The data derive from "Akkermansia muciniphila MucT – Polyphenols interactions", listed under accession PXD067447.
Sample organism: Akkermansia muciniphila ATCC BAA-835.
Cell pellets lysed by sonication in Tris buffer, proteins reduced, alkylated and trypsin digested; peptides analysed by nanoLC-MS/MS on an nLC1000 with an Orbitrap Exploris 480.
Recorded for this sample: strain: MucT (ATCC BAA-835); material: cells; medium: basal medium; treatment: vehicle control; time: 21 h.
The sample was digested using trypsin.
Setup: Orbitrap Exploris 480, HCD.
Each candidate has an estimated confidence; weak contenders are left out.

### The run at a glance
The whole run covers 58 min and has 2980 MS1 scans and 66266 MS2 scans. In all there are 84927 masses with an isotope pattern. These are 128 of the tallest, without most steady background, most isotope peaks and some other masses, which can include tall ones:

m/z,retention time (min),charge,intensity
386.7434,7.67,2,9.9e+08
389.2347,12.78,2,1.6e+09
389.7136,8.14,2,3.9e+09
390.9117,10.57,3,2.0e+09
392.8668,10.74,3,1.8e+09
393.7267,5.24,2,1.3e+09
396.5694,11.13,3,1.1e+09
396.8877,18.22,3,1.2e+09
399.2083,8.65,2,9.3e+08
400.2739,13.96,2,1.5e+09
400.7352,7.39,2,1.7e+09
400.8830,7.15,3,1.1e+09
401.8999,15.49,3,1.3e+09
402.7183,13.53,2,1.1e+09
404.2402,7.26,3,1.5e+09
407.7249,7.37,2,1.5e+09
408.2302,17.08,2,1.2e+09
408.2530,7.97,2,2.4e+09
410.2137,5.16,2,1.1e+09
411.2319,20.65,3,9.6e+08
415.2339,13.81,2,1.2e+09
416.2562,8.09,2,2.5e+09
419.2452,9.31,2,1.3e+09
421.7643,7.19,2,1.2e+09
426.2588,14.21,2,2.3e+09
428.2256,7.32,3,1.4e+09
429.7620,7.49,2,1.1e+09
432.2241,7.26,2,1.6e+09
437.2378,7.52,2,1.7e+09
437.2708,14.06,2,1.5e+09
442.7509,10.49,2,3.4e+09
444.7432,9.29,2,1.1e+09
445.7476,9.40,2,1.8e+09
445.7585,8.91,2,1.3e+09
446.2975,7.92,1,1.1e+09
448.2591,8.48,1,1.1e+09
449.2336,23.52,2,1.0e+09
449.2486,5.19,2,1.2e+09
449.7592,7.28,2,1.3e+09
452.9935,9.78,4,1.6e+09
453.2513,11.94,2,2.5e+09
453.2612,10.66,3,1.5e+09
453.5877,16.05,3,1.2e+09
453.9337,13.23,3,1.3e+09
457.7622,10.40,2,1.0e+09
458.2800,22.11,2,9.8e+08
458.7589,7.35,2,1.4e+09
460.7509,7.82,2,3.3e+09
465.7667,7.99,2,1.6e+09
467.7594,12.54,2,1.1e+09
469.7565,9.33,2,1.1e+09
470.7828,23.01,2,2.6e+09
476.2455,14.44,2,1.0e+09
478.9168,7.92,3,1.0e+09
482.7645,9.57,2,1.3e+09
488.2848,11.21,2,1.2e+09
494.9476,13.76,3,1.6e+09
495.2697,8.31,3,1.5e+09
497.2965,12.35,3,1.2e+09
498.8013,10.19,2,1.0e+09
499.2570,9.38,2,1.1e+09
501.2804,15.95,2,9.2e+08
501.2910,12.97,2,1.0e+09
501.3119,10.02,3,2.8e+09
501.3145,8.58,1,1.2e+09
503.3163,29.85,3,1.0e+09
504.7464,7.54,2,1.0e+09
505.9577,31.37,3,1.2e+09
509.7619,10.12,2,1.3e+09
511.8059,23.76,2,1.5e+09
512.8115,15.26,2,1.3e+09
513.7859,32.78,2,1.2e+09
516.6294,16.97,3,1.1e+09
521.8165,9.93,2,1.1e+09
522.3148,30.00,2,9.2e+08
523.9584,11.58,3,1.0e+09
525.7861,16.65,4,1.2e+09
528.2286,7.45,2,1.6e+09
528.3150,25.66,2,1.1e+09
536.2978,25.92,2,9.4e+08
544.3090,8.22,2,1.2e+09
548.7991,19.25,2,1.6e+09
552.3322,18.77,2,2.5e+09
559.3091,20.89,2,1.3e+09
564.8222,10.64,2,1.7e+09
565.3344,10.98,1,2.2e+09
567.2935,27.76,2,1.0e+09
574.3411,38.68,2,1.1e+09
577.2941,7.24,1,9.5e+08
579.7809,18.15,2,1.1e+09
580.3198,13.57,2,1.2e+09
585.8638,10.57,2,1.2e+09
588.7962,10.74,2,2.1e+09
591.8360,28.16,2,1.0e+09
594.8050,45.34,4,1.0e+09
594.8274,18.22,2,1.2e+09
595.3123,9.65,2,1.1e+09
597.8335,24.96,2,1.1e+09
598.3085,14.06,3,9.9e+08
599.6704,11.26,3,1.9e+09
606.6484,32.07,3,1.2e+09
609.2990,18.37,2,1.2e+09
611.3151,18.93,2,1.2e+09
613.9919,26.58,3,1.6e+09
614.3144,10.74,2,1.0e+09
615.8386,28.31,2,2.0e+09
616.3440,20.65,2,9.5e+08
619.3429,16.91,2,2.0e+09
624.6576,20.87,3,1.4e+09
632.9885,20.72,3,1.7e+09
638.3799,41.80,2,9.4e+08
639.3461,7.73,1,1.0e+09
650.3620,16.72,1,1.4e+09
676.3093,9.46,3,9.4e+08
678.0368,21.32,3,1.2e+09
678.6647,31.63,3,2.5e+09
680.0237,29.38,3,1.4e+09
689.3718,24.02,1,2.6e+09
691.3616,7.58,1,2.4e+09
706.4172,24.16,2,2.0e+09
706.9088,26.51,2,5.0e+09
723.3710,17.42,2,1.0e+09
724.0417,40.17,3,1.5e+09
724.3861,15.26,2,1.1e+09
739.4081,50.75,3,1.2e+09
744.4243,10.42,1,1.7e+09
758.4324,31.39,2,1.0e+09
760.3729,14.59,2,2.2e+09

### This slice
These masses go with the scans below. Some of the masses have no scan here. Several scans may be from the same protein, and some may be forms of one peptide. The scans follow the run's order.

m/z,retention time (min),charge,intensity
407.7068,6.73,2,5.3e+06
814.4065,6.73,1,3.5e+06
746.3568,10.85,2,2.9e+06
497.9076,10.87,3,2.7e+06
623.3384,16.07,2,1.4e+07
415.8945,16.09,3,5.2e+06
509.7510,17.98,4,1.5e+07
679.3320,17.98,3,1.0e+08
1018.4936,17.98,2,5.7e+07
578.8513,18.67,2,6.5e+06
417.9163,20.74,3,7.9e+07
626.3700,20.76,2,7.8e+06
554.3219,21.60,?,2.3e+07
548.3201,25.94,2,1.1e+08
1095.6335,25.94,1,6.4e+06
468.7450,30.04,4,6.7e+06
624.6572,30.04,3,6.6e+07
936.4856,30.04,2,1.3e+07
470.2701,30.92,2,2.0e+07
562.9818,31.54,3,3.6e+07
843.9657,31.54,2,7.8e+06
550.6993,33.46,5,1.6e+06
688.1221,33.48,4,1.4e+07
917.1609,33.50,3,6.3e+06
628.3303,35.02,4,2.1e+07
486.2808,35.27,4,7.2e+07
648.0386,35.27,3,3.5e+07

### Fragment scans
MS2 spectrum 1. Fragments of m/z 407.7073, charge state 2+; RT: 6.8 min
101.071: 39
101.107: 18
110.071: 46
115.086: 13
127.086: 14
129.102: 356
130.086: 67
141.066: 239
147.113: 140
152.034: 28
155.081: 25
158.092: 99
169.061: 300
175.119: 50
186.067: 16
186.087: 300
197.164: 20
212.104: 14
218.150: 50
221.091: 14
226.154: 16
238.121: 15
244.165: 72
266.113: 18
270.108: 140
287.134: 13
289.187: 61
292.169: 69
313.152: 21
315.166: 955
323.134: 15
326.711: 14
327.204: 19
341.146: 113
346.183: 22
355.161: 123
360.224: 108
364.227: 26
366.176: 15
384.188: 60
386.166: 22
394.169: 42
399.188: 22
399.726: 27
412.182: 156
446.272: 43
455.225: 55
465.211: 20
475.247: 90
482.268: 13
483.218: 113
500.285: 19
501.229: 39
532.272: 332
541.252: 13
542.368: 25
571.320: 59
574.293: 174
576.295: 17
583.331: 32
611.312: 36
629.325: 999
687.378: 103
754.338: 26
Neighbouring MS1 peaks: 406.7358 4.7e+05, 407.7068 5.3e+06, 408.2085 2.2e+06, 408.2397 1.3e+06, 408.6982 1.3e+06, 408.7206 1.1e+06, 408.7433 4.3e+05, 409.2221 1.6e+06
Ion assignments: {"y1": 147.113, "y2": 218.150, "y3": 289.187, "y4": 360.224, "y5": 475.247, "y6": 532.272, "y7": 629.325, "y7^2": 315.166, "b2": 186.087, "y1-H2O": 129.102, "y1-NH3": 130.086, "y7-H2O": 611.312, "b2-NH3": 169.061, "b3-NH3": 266.113, "b4-NH3": 323.134, "a2": 158.092, "parent-NH3^2": 399.188, "internal-PG-CO": 127.086, "internal-PG": 155.081, "internal-NP": 212.104, "internal-PGD": 270.108, "internal-PGDA": 341.146, "internal-PGDAA": 412.182, "internal-PGDAAA": 483.218, "immonium K": 101.107}
Sequences that fit:
1. ANPGDAAAK, 0.99

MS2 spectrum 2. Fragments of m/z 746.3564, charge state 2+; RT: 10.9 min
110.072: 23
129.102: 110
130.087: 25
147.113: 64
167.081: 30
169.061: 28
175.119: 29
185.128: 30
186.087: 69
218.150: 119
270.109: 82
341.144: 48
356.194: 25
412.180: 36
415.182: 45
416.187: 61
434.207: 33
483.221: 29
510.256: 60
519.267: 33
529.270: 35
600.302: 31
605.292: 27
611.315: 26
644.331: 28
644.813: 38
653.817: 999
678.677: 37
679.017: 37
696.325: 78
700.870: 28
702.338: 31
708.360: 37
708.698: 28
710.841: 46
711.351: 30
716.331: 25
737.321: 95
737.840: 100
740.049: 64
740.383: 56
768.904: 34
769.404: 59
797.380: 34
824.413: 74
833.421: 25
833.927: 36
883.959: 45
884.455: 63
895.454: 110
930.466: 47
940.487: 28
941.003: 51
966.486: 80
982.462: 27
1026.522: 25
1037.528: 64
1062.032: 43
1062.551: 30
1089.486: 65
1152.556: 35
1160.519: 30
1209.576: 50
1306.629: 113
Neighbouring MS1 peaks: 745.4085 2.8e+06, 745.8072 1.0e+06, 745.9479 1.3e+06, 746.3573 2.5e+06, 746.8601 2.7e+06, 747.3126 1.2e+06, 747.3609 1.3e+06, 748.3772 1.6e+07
Against scan 1, the neutral mass is about 677.30 Da heavier. Recurring here: scan 1's b2, y1 and y2. Shifted by that mass: that scan's y3 to 966.486 (y9 here), y4 to 1037.528 (y10 here), y5 to 1152.556 (y11 here), y6 to 1209.576 (y12 here), y7 to 1306.629 (y13 here).
Ion assignments: {"y1": 147.113, "y2": 218.150, "y4": 510.256, "y6": 696.325, "y7": 824.413, "y8": 895.454, "y9": 966.486, "y10": 1037.528, "y10^2": 519.267, "y11": 1152.556, "y12": 1209.576, "y12^2": 605.292, "y13": 1306.629, "y13^2": 653.817, "y14^2": 710.841, "b2": 186.087, "b11": 982.462, "y1-H2O": 129.102, "y1-NH3": 130.087, "y13-H2O^2": 644.813, "b2-NH3": 169.061, "b11-NH3^2": 483.221, "parent-NH3^2": 737.840, "internal-PGD": 270.109, "internal-PGDA": 341.144, "internal-PGDAA": 412.180}
Sequences that fit:
1. ANPGDAAAKADYEAK, 0.99

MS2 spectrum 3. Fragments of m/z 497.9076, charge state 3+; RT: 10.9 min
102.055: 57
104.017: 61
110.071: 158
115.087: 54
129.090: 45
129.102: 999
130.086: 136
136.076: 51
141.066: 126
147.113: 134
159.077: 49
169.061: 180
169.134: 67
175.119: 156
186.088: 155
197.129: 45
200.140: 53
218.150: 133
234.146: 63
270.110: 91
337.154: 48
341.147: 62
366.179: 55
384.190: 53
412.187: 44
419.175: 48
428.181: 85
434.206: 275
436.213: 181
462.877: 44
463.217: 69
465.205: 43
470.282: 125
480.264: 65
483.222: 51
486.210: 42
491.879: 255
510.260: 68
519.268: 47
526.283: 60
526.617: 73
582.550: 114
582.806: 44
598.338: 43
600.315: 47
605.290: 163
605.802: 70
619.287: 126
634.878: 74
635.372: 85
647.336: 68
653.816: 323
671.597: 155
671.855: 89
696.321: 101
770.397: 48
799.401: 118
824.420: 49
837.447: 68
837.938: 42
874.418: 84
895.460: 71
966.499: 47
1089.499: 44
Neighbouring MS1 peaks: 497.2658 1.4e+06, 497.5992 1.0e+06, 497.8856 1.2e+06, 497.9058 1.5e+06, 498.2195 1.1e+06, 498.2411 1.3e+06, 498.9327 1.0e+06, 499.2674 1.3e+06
Same neutral mass as scan 2, at another charge and at about the same time. Shared peaks include that scan's y4, y6, y7, y8, y9, y10^2, y12^2 and y13^2.
Ion assignments: {"y1": 147.113, "y2": 218.150, "y4": 510.260, "y6": 696.321, "y7": 824.420, "y8": 895.460, "y9": 966.499, "y10^2": 519.268, "y12^2": 605.290, "y13^2": 653.816, "y13^3": 436.213, "b2": 186.088, "y1-H2O": 129.102, "y1-NH3": 130.086, "y2-H2O": 200.140, "b2-NH3": 169.061, "b11-NH3^2": 483.222, "internal-PGD": 270.110, "internal-PGDA": 341.147, "internal-PGDAA": 412.187, "immonium E": 102.055, "immonium Y": 136.076}
Sequences that fit:
1. ANPGDAAAKADYEAK, 0.99

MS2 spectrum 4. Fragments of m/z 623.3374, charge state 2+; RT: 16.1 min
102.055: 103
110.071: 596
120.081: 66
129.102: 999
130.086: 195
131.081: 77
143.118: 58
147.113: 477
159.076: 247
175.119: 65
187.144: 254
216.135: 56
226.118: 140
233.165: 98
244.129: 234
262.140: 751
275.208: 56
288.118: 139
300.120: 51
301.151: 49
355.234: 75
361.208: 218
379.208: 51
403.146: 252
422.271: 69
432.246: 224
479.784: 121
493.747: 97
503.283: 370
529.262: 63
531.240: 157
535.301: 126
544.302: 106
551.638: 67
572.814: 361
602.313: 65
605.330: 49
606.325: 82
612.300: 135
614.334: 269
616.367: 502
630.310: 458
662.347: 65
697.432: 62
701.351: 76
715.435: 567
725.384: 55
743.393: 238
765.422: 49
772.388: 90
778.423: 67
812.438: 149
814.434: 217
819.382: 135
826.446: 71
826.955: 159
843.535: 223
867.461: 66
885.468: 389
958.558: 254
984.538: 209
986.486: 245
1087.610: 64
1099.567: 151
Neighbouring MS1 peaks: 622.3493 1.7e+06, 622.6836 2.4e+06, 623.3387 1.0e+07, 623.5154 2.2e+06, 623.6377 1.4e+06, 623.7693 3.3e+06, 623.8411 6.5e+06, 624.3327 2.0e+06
Ion assignments: {"y1": 147.113, "y2": 262.140, "y3": 361.208, "y4": 432.246, "y5": 503.283, "y6": 616.367, "y7": 715.435, "y8": 843.535, "y8^2": 422.271, "y9": 958.558, "y9^2": 479.784, "y10": 1087.610, "y10^2": 544.302, "y11^2": 572.814, "b2": 159.076, "b3": 288.118, "b4": 403.146, "b5": 531.240, "b6": 630.310, "b7": 743.393, "b8": 814.434, "b9": 885.468, "b10": 984.538, "b11": 1099.567, "y1-H2O": 129.102, "y1-NH3": 130.086, "y2-H2O": 244.129, "y7-H2O": 697.432, "y10-H2O^2": 535.301, "b6-H2O": 612.300, "b7-H2O": 725.384, "b9-H2O": 867.461, "a2": 131.081, "a6": 602.313, "parent-H2O^2": 614.334, "internal-VIAA": 355.234, "immonium E": 102.055}
Sequences that fit:
1. TGEDKVIAAVDK, 0.99

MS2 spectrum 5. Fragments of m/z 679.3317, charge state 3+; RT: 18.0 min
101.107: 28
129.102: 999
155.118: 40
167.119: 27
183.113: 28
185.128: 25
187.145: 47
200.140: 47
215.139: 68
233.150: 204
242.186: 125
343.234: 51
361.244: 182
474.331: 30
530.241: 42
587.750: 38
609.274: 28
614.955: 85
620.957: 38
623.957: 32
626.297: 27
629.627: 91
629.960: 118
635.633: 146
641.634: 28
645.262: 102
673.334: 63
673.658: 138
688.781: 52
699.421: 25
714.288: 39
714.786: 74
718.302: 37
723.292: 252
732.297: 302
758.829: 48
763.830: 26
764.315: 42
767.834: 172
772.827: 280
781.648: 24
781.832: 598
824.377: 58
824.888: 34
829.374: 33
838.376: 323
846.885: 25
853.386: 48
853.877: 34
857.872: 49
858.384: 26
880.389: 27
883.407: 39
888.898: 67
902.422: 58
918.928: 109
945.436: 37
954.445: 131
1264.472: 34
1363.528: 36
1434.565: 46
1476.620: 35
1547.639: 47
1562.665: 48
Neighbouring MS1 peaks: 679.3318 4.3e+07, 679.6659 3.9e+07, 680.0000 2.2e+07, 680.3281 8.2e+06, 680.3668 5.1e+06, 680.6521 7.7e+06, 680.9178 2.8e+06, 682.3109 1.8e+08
Ion assignments: {"y2": 233.150, "y3": 361.244, "y4": 474.331, "y16^2": 883.407, "y17^2": 918.928, "y18^2": 954.445, "b2": 200.140, "b10^2": 530.241, "b11^2": 587.750, "b12^2": 645.262, "b13^2": 688.781, "b14^2": 732.297, "b15": 1562.665, "b15^2": 781.832, "b16^2": 838.376, "b17^2": 902.422, "y2-H2O": 215.139, "y3-H2O": 343.234, "y18-H2O^2": 945.436, "b2-NH3": 183.113, "b14-H2O^2": 723.292, "b15-H2O^2": 772.827, "b16-H2O^2": 829.374, "a1": 101.107, "parent-H2O^3": 673.334, "parent-NH3^3": 673.658, "internal-IK": 242.186}
Sequences that fit:
1. KAASAEDRDDDDSSVIKTI, 0.99

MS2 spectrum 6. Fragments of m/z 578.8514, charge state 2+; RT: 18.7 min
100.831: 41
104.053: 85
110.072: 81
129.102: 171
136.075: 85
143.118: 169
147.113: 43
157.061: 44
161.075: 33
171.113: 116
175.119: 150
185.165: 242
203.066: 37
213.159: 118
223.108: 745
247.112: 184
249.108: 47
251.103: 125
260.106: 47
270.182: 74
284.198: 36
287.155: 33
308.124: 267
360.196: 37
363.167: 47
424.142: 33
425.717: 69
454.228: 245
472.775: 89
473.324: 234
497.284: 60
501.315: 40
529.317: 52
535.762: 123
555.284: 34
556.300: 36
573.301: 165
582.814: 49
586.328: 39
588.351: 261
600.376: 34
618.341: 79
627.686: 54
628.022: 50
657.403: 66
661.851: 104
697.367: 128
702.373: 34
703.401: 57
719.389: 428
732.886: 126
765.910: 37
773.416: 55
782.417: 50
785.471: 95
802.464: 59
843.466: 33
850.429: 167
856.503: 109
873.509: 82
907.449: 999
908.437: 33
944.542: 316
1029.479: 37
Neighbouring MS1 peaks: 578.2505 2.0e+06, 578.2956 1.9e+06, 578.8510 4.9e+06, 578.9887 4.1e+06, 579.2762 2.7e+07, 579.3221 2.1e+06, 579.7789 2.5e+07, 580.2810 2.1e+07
Ion assignments: {"y1": 147.113, "y6": 703.401, "y7": 802.464, "y8": 873.509, "y9": 944.542, "y9^2": 472.775, "y10^2": 529.317, "b2": 213.159, "b3": 284.198, "y1-H2O": 129.102, "b10-NH3^2": 497.284, "a2": 185.165}
Sequences that fit:
1. VIAAVDKALEK, 0.90
Probable co-eluting peptide: SYGMMDGIKR, 2+, precursor 579.28. Ions: y1 175.119, b2 251.103, b3 308.124, y4 473.324, y5 588.351, y6 719.389, y7 850.429, y8 907.449

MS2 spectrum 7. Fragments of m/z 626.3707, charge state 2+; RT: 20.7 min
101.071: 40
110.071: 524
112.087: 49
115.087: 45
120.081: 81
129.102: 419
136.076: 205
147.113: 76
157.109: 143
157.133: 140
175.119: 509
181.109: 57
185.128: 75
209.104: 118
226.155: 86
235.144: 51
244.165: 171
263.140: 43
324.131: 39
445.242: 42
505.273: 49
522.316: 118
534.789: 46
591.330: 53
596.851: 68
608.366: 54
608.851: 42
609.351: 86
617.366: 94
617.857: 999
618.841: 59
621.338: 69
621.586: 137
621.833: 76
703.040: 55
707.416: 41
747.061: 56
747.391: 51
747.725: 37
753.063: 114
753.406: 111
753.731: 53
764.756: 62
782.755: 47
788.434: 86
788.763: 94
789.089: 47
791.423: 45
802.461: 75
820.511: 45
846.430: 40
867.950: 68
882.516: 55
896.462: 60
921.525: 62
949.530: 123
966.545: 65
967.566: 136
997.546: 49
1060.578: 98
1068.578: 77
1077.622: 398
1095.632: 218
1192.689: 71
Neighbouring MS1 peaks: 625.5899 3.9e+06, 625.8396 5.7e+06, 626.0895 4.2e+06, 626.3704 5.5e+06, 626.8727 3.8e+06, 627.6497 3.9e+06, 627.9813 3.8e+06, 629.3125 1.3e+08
Ion assignments: {"y1": 175.119, "y6": 707.416, "y7": 820.511, "y8": 967.566, "y9": 1095.632, "b7": 802.461, "b8": 949.530, "b9": 1077.622, "y1-H2O": 157.109, "y5-NH3": 591.330, "b9-NH3": 1060.578, "parent-H2O^2": 617.366, "parent-NH3^2": 617.857, "immonium Q": 101.071, "immonium R-NH3": 112.087, "immonium F": 120.081}
Sequences that fit:
1. RQFLVSAFKR, 0.99

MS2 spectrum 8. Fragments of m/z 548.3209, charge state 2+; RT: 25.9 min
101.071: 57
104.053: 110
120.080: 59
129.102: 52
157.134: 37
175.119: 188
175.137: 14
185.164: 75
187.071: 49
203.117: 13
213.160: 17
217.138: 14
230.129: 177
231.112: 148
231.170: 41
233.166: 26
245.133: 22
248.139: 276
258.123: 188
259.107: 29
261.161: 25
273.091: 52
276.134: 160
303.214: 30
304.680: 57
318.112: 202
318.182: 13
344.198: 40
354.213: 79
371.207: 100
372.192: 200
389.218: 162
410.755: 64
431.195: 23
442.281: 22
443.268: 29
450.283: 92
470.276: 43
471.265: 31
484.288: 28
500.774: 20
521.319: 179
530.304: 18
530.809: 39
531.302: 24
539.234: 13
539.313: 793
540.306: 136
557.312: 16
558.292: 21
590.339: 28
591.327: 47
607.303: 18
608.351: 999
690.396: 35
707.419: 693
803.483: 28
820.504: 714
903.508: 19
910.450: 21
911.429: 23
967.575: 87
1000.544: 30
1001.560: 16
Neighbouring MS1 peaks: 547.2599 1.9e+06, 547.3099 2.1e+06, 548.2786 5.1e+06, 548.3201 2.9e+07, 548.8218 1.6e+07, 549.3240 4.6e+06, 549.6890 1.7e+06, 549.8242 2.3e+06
Relative to scan 7, the neutral mass is about 156.10 Da lighter. The peaks in common include scan 7's y1, y6, y7 and y8.
Ion assignments: {"y1": 175.119, "y2": 303.214, "y3": 450.283, "y4": 521.319, "y4^2": 261.161, "y5": 608.351, "y5^2": 304.680, "y6": 707.419, "y6^2": 354.213, "y7": 820.504, "y7^2": 410.755, "y8": 967.575, "y8^2": 484.288, "b2": 276.134, "b3": 389.218, "y5-H2O": 590.339, "y5-NH3": 591.327, "y6-NH3": 690.396, "y7-NH3": 803.483, "b2-H2O": 258.123, "b2-NH3": 259.107, "b3-H2O": 371.207, "b3-NH3": 372.192, "b4-H2O": 470.276, "b4-NH3": 471.265, "b5-H2O": 557.312, "b5-NH3": 558.292, "b8-H2O": 903.508, "a1": 101.071, "a2": 248.139, "parent-H2O^2": 539.313, "internal-LV-CO": 185.164, "internal-LV": 213.160, "immonium F": 120.080}
Sequences that fit:
1. QFLVSAFKR, 0.99

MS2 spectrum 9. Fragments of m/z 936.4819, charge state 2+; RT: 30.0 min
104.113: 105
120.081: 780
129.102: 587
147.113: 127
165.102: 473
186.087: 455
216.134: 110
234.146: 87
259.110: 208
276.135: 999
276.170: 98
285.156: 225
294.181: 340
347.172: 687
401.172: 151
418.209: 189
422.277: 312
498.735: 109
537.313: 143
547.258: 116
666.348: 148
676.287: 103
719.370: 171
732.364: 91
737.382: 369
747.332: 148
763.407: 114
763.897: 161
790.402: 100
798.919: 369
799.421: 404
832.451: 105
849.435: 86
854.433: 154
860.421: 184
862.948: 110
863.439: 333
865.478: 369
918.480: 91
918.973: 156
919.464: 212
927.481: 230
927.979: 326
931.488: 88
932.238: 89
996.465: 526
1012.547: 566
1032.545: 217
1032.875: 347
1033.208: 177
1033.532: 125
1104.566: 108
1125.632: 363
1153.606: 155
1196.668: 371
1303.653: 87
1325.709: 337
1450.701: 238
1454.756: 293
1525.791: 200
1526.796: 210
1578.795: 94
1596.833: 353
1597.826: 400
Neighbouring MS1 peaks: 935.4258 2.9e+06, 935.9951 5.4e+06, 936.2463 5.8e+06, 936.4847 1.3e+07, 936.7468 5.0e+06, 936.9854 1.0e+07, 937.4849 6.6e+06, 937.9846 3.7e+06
Ion assignments: {"y1": 147.113, "y2": 294.181, "y3": 422.277, "y5": 666.348, "y6": 737.382, "y7": 865.478, "y8": 1012.547, "y9": 1125.632, "y10": 1196.668, "y11": 1325.709, "y12": 1454.756, "y13": 1525.791, "y13^2": 763.407, "y14": 1596.833, "y14^2": 798.919, "y15^2": 862.948, "b2": 276.135, "b3": 347.172, "b4": 418.209, "b5": 547.258, "b6": 676.287, "b7": 747.332, "b8": 860.421, "b13": 1450.701, "b14": 1578.795, "y1-H2O": 129.102, "y2-H2O": 276.170, "y6-H2O": 719.370, "y14-NH3^2": 790.402, "b2-NH3": 259.110, "b15-H2O^2": 854.433, "parent-H2O^2": 927.481, "immonium F": 120.081, "y14^2 isotope": 799.421, "parent-H2O^2 isotope": 927.979, "y13 isotope": 1526.796, "y14 isotope": 1597.826}
Sequences that fit:
1. FQAAEEALFKAEDKFK, 0.99

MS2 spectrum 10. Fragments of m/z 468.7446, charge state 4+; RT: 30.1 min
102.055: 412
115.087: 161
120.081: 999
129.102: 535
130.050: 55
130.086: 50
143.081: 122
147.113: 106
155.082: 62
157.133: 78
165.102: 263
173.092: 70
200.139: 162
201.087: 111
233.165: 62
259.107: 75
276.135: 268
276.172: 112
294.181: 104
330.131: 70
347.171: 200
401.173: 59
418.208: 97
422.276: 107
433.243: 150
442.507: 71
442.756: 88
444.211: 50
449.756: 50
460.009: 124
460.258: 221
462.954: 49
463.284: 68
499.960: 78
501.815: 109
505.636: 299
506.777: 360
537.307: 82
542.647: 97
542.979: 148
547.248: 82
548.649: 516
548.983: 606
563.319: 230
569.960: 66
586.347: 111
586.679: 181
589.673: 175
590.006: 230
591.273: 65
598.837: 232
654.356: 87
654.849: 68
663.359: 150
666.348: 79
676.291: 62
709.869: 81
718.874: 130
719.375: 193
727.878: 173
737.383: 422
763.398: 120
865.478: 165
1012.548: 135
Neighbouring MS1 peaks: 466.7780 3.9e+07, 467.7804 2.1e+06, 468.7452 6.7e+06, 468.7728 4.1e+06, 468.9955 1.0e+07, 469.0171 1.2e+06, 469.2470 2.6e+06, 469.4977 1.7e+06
Same neutral mass as scan 9, at another charge and at about the same time. The peaks in common include scan 9's y1, y2, y3, y5, y6, y7, y8 and y13^2.
Ion assignments: {"y1": 147.113, "y2": 294.181, "y3": 422.276, "y4": 537.307, "y5": 666.348, "y6": 737.383, "y7": 865.478, "y7^2": 433.243, "y8": 1012.548, "y8^2": 506.777, "y9^2": 563.319, "y10^2": 598.837, "y11^2": 663.359, "y12^2": 727.878, "y13^2": 763.398, "b2": 276.135, "b3": 347.171, "b4": 418.208, "b5": 547.248, "b6": 676.291, "y1-H2O": 129.102, "y1-NH3": 130.086, "y2-H2O": 276.172, "y6-H2O": 719.375, "y11-H2O^2": 654.356, "y11-NH3^2": 654.849, "y12-H2O^2": 718.874, "b2-NH3": 259.107, "internal-AA-CO": 115.087, "internal-AA": 143.081, "internal-AE-CO": 173.092, "internal-KA": 200.139, "internal-AE": 201.087, "internal-AEE": 330.131, "internal-KAED": 444.211, "immonium E": 102.055, "immonium F": 120.081}
Sequences that fit:
1. FQAAEEALFKAEDKFK, 0.99

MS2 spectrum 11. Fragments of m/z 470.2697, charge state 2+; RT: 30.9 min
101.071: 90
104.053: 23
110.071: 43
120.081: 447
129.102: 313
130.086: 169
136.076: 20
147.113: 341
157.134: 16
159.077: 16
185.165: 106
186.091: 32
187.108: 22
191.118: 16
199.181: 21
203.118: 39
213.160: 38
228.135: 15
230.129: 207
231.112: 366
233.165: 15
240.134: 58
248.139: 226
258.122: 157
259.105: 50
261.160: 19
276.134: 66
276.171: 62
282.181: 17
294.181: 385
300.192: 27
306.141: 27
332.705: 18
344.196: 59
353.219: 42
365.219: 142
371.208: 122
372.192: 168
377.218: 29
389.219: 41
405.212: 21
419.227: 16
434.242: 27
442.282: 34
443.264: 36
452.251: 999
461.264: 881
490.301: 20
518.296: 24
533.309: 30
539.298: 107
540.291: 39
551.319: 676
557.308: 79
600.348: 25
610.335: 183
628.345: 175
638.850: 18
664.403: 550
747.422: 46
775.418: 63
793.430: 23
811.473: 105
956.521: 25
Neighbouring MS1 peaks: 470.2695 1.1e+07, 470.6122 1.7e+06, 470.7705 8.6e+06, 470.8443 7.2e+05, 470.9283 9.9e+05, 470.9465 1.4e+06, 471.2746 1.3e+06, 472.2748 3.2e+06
Relative to scan 8, the neutral mass is about 156.10 Da lighter. Shared peaks include that scan's b2 and b3. Shifted by that mass: scan 8's y2 to 147.113 (y1 here), y3 to 294.181 (y2 here), y4 to 365.219 (y3 here), y5 to 452.251 (y4 here), y6 to 551.319 (y5 here).
Ion assignments: {"y1": 147.113, "y2": 294.181, "y3": 365.219, "y4": 452.251, "y5": 551.319, "y6": 664.403, "y6^2": 332.705, "y7": 811.473, "b2": 276.134, "b3": 389.219, "b7": 793.430, "y1-H2O": 129.102, "y1-NH3": 130.086, "y2-H2O": 276.171, "y4-H2O": 434.242, "y5-H2O": 533.309, "b2-H2O": 258.122, "b2-NH3": 259.105, "b3-H2O": 371.208, "b3-NH3": 372.192, "b5-H2O": 557.308, "b6-H2O": 628.345, "b7-H2O": 775.418, "a1": 101.071, "a2": 248.139, "parent-H2O^2": 461.264, "internal-SA": 159.077, "internal-LV-CO": 185.165, "internal-VS": 187.108, "internal-LV": 213.160, "internal-FL-CO": 233.165, "internal-FL": 261.160, "internal-LVS-H2O": 282.181, "internal-LVS": 300.192, "internal-VSAF": 405.212, "immonium F": 120.081}
Sequences that fit:
1. QFLVSAFK, 0.99

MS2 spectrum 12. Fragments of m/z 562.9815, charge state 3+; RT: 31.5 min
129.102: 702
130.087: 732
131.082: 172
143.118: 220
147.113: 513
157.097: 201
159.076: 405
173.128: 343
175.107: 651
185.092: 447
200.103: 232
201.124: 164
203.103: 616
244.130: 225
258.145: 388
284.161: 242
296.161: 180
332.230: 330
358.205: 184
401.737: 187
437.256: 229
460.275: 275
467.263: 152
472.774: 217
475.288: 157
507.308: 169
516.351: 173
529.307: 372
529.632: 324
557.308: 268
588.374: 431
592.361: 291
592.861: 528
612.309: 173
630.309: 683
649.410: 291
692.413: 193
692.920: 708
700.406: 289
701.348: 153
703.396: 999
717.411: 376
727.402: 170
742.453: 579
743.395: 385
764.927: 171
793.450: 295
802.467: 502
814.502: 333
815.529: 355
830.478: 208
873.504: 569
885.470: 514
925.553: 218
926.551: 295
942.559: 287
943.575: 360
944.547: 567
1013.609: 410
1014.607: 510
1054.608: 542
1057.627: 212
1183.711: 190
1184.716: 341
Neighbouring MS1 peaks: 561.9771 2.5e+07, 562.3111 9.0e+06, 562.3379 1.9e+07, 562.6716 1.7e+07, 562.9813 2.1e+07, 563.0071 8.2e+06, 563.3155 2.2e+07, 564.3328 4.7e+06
Against scan 4, the neutral mass is about 441.26 Da heavier. Shared peaks include scan 4's b2, b6, b7, b9 and y1. Shifted by that mass: that scan's y2 to 703.396 (y6 here), y3 to 802.467 (y7 here), y4 to 873.504 (y8 here), y5 to 944.547 (y9 here), y6 to 1057.627 (y10 here).
Ion assignments: {"y1": 147.113, "y4": 460.275, "y5": 588.374, "y6": 703.396, "y7": 802.467, "y7^2": 401.737, "y8": 873.504, "y8^2": 437.256, "y9": 944.547, "y9^2": 472.774, "y10": 1057.627, "y13^2": 700.406, "y14^2": 764.927, "y15^2": 793.450, "b2": 159.076, "b6": 630.309, "b7": 743.395, "b9": 885.470, "y1-H2O": 129.102, "y1-NH3": 130.087, "y2-H2O": 258.145, "a2": 131.082, "parent-NH3^3": 557.308, "internal-DK": 244.130}
Sequences that fit:
1. TGEDKVIAAVDKALEK, 0.99
Probable co-eluting peptide: TTVSIGLAQGLQAIGKK, 3+, precursor 562.34. Ions: b2 203.103, y3 332.230, y5 516.351, y10 1013.609, y12 1183.711

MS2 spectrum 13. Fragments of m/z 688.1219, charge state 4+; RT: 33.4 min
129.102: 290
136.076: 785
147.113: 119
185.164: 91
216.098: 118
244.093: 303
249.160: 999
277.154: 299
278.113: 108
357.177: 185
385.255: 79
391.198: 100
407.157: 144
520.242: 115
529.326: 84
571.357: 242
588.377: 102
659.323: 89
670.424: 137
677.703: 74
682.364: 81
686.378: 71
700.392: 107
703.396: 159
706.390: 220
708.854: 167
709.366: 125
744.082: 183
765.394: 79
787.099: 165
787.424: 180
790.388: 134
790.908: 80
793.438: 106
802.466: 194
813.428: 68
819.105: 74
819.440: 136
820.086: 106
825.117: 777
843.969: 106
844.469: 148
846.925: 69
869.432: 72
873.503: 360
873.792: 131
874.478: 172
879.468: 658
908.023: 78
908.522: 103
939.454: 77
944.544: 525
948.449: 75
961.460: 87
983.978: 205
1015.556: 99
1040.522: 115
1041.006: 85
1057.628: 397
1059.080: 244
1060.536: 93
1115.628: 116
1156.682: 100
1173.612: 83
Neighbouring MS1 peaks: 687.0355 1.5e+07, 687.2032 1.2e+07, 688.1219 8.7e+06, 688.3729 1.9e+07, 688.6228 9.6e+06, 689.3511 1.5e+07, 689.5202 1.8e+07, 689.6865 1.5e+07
Against scan 12, this peptide measures about 1062.54 Da heavier. Recurring here: scan 12's y1, y5, y6, y7, y8, y9, y10 and y15^2.
Ion assignments: {"y1": 147.113, "y5": 588.377, "y6": 703.396, "y7": 802.466, "y8": 873.503, "y9": 944.544, "y10": 1057.628, "y10^2": 529.326, "y11": 1156.682, "y15^2": 793.438, "y16^2": 843.969, "y17^2": 908.023, "y19^2": 1015.556, "y20^2": 1059.080, "y20^3": 706.390, "y21^2": 1115.628, "y21^3": 744.082, "y22^3": 787.099, "y23^3": 825.117, "y24^3": 879.468, "b2": 277.154, "b3": 391.198, "b4": 520.242, "b15^2": 846.925, "y1-H2O": 129.102, "y6-NH3": 686.378, "a2": 249.160, "internal-SQ": 216.098, "internal-NE": 244.093, "internal-YN": 278.113, "internal-NEL": 357.177, "internal-YNE": 407.157, "immonium Y": 136.076, "y16^2 isotope": 844.469, "y17^2 isotope": 908.522}
Sequences that fit:
1. IYNELSSQKTGEDKVIAAVDKALEK, 0.99

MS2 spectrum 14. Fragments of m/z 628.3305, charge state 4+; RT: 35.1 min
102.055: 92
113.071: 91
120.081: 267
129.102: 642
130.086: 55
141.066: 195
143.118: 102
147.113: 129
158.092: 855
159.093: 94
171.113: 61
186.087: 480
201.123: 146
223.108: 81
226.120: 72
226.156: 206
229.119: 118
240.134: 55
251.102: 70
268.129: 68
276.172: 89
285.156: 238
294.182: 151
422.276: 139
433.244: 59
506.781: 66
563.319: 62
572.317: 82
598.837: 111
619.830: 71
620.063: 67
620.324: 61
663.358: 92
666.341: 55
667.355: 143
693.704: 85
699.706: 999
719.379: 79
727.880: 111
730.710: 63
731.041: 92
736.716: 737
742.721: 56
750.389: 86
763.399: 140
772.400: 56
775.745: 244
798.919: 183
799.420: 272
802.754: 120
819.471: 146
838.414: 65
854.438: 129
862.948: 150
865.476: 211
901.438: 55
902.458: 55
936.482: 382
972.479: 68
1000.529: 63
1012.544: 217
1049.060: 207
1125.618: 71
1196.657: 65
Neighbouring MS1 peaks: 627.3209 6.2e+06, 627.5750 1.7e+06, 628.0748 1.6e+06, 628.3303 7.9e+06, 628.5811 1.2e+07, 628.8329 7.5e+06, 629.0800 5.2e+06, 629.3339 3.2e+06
Relative to scan 10, the neutral mass is about 638.34 Da heavier. The peaks in common include that scan's y7^2, y8, y8^2, y9^2, y10^2, y11^2, y12^2 and y13^2.
Ion assignments: {"y1": 147.113, "y2": 294.182, "y3": 422.276, "y5": 666.341, "y7": 865.476, "y7^2": 433.244, "y8": 1012.544, "y8^2": 506.781, "y9^2": 563.319, "y10^2": 598.837, "y11^2": 663.358, "y12^2": 727.880, "y13^2": 763.399, "y14^2": 798.919, "y15^2": 862.948, "y16^2": 936.482, "y17^2": 1000.529, "y17^3": 667.355, "y18^2": 1049.060, "y18^3": 699.706, "y19^3": 742.721, "y20^3": 775.745, "y21^3": 799.420, "b2": 186.087, "b3": 285.156, "y1-H2O": 129.102, "y1-NH3": 130.086, "y2-H2O": 276.172, "y6-H2O": 719.379, "y15-NH3^2": 854.438, "b3-NH3": 268.129, "a2": 158.092, "internal-AV-CO": 143.118, "internal-AV": 171.113, "internal-VE-CO": 201.123, "internal-PK": 226.156, "internal-VE": 229.119, "internal-PKFQA": 572.317, "immonium E": 102.055, "immonium F": 120.081}
Sequences that fit:
1. NAVEPKFQAAEEALFKAEDKFK, 0.99

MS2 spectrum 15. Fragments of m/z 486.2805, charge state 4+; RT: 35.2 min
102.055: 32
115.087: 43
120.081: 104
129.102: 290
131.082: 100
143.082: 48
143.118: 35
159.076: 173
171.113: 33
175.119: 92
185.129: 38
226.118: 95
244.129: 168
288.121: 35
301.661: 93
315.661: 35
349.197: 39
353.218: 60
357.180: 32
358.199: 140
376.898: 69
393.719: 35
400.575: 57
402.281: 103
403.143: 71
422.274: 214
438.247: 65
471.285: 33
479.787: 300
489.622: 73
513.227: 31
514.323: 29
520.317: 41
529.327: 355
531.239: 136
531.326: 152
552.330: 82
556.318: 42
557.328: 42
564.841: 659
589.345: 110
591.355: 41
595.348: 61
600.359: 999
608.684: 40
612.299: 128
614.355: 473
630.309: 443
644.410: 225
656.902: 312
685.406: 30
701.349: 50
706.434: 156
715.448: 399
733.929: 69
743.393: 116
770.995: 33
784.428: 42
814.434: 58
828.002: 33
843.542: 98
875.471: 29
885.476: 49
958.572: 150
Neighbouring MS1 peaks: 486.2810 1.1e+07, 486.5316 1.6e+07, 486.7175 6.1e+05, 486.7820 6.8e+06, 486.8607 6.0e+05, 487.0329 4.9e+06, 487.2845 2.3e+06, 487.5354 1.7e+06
Relative to scan 12, this peptide measures about 255.17 Da heavier. Recurring here: scan 12's b2, b6, b7 and b9. Shifted by that mass, divided by the ion's charge: that scan's y1 to 402.281 (y3 here), y4 to 715.448 (y6 here), y5 to 843.542 (y7 here), y6 to 958.572 (y8 here), y7^2 to 529.327 (y9^2 here).
Ion assignments: {"y1": 175.119, "y3": 402.281, "y4": 531.326, "y5": 644.410, "y6": 715.448, "y7": 843.542, "y7^2": 422.274, "y8": 958.572, "y8^2": 479.787, "y9^2": 529.327, "y9^3": 353.218, "y10^2": 564.841, "y10^3": 376.898, "y11^2": 600.359, "y11^3": 400.575, "y12^2": 656.902, "y13^2": 706.434, "y15^2": 828.002, "y15^3": 552.330, "y16^3": 595.348, "y17^3": 614.355, "b2": 159.076, "b3": 288.121, "b4": 403.143, "b5": 531.239, "b6": 630.309, "b6^2": 315.661, "b7": 743.393, "b8": 814.434, "b9": 885.476, "y9-H2O^2": 520.317, "y11-H2O^2": 591.355, "b5-H2O": 513.227, "b6-H2O": 612.299, "a2": 131.082, "internal-AA-CO": 115.087, "internal-AA": 143.082, "internal-AV-CO": 143.118, "internal-AV": 171.113, "internal-IA": 185.129, "internal-DK": 244.129, "internal-AAVD": 357.180, "immonium E": 102.055}
Sequences that fit:
1. TGEDKVIAAVDKALEKVR, 0.99

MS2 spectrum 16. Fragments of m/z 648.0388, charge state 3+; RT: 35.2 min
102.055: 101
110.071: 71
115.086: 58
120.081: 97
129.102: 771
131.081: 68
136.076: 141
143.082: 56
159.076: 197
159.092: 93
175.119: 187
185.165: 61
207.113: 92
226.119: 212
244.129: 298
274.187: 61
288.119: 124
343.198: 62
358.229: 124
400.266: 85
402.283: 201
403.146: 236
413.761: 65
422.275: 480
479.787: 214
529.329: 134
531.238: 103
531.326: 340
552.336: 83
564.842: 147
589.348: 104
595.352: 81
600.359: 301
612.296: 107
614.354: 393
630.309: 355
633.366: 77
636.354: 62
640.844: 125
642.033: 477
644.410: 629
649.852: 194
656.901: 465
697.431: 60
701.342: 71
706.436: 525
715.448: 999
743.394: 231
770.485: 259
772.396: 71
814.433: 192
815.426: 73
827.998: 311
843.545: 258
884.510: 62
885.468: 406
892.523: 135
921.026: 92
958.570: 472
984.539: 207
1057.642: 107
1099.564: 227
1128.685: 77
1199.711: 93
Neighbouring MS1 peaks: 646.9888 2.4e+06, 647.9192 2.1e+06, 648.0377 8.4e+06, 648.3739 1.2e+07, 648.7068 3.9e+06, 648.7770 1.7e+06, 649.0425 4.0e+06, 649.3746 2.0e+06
The same neutral mass as scan 15, at another charge and at about the same time. Recurring here: scan 15's y10^2, y11^2, y12^2, y13^2, y15^2, y15^3, y16^3 and y17^3.
Ion assignments: {"y1": 175.119, "y2": 274.187, "y3": 402.283, "y4": 531.326, "y5": 644.410, "y6": 715.448, "y6^2": 358.229, "y7": 843.545, "y7^2": 422.275, "y8": 958.570, "y8^2": 479.787, "y9": 1057.642, "y10": 1128.685, "y10^2": 564.842, "y11": 1199.711, "y11^2": 600.359, "y12^2": 656.901, "y13^2": 706.436, "y14^2": 770.485, "y15^2": 827.998, "y15^3": 552.336, "y16^2": 892.523, "y16^3": 595.352, "y17^2": 921.026, "y17^3": 614.354, "b2": 159.076, "b3": 288.119, "b4": 403.146, "b5": 531.238, "b6": 630.309, "b7": 743.394, "b8": 814.433, "b9": 885.468, "b10": 984.539, "b11": 1099.564, "b13^2": 649.852, "y6-H2O": 697.431, "y7-NH3^2": 413.761, "b6-H2O": 612.296, "b13-H2O^2": 640.844, "a2": 131.081, "parent-H2O^3": 642.033, "internal-AA-CO": 115.086, "internal-AA": 143.082, "internal-DK": 244.129, "internal-DKV": 343.198, "immonium E": 102.055}
Sequences that fit:
1. TGEDKVIAAVDKALEKVR, 0.99

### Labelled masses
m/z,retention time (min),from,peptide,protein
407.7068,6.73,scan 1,ANPGDAAAK,Uncharacterized protein (B2ULS6)
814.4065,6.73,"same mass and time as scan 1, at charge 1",ANPGDAAAK,Uncharacterized protein (B2ULS6)
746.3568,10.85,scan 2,ANPGDAAAKADYEAK,Uncharacterized protein (B2ULS6)
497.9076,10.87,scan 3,ANPGDAAAKADYEAK,Uncharacterized protein (B2ULS6)
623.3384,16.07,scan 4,TGEDKVIAAVDK,Uncharacterized protein (B2ULS6)
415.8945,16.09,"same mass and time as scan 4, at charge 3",TGEDKVIAAVDK,Uncharacterized protein (B2ULS6)
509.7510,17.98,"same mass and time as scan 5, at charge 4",KAASAEDRDDDDSSVIKTI,Uncharacterized protein (B2ULS6)
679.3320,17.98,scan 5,KAASAEDRDDDDSSVIKTI,Uncharacterized protein (B2ULS6)
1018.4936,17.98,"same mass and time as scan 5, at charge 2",KAASAEDRDDDDSSVIKTI,Uncharacterized protein (B2ULS6)
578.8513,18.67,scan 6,VIAAVDKALEK,Uncharacterized protein (B2ULS6)
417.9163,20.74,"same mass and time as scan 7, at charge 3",RQFLVSAFKR,Uncharacterized protein (B2ULS6)
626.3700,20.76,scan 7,RQFLVSAFKR,Uncharacterized protein (B2ULS6)
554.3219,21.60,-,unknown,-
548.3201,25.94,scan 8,QFLVSAFKR,Uncharacterized protein (B2ULS6)
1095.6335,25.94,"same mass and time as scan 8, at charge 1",QFLVSAFKR,Uncharacterized protein (B2ULS6)
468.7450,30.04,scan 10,FQAAEEALFKAEDKFK,Uncharacterized protein (B2ULS6)
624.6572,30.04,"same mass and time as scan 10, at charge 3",FQAAEEALFKAEDKFK,Uncharacterized protein (B2ULS6)
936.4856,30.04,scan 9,FQAAEEALFKAEDKFK,Uncharacterized protein (B2ULS6)
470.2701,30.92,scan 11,QFLVSAFK,Uncharacterized protein (B2ULS6)
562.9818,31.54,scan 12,TGEDKVIAAVDKALEK,Uncharacterized protein (B2ULS6)
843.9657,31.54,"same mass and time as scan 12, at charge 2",TGEDKVIAAVDKALEK,Uncharacterized protein (B2ULS6)
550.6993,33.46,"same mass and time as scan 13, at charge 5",IYNELSSQKTGEDKVIAAVDKALEK,Uncharacterized protein (B2ULS6)
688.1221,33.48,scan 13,IYNELSSQKTGEDKVIAAVDKALEK,Uncharacterized protein (B2ULS6)
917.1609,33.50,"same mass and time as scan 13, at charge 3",IYNELSSQKTGEDKVIAAVDKALEK,Uncharacterized protein (B2ULS6)
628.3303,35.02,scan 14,NAVEPKFQAAEEALFKAEDKFK,Uncharacterized protein (B2ULS6)
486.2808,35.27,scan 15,TGEDKVIAAVDKALEKVR,Uncharacterized protein (B2ULS6)
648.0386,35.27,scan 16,TGEDKVIAAVDKALEKVR,Uncharacterized protein (B2ULS6)

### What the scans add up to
- Scans 1, 2, 3, 4, 5, 6, 7, 8, 9, 10, 11, 12, 13, 14, 15 and 16: 13 peptides of Uncharacterized protein (Amuc_0126, B2ULS6). These scans cover residues 646-655, 678-714, 717-743 and 751-769 of its 769 residues.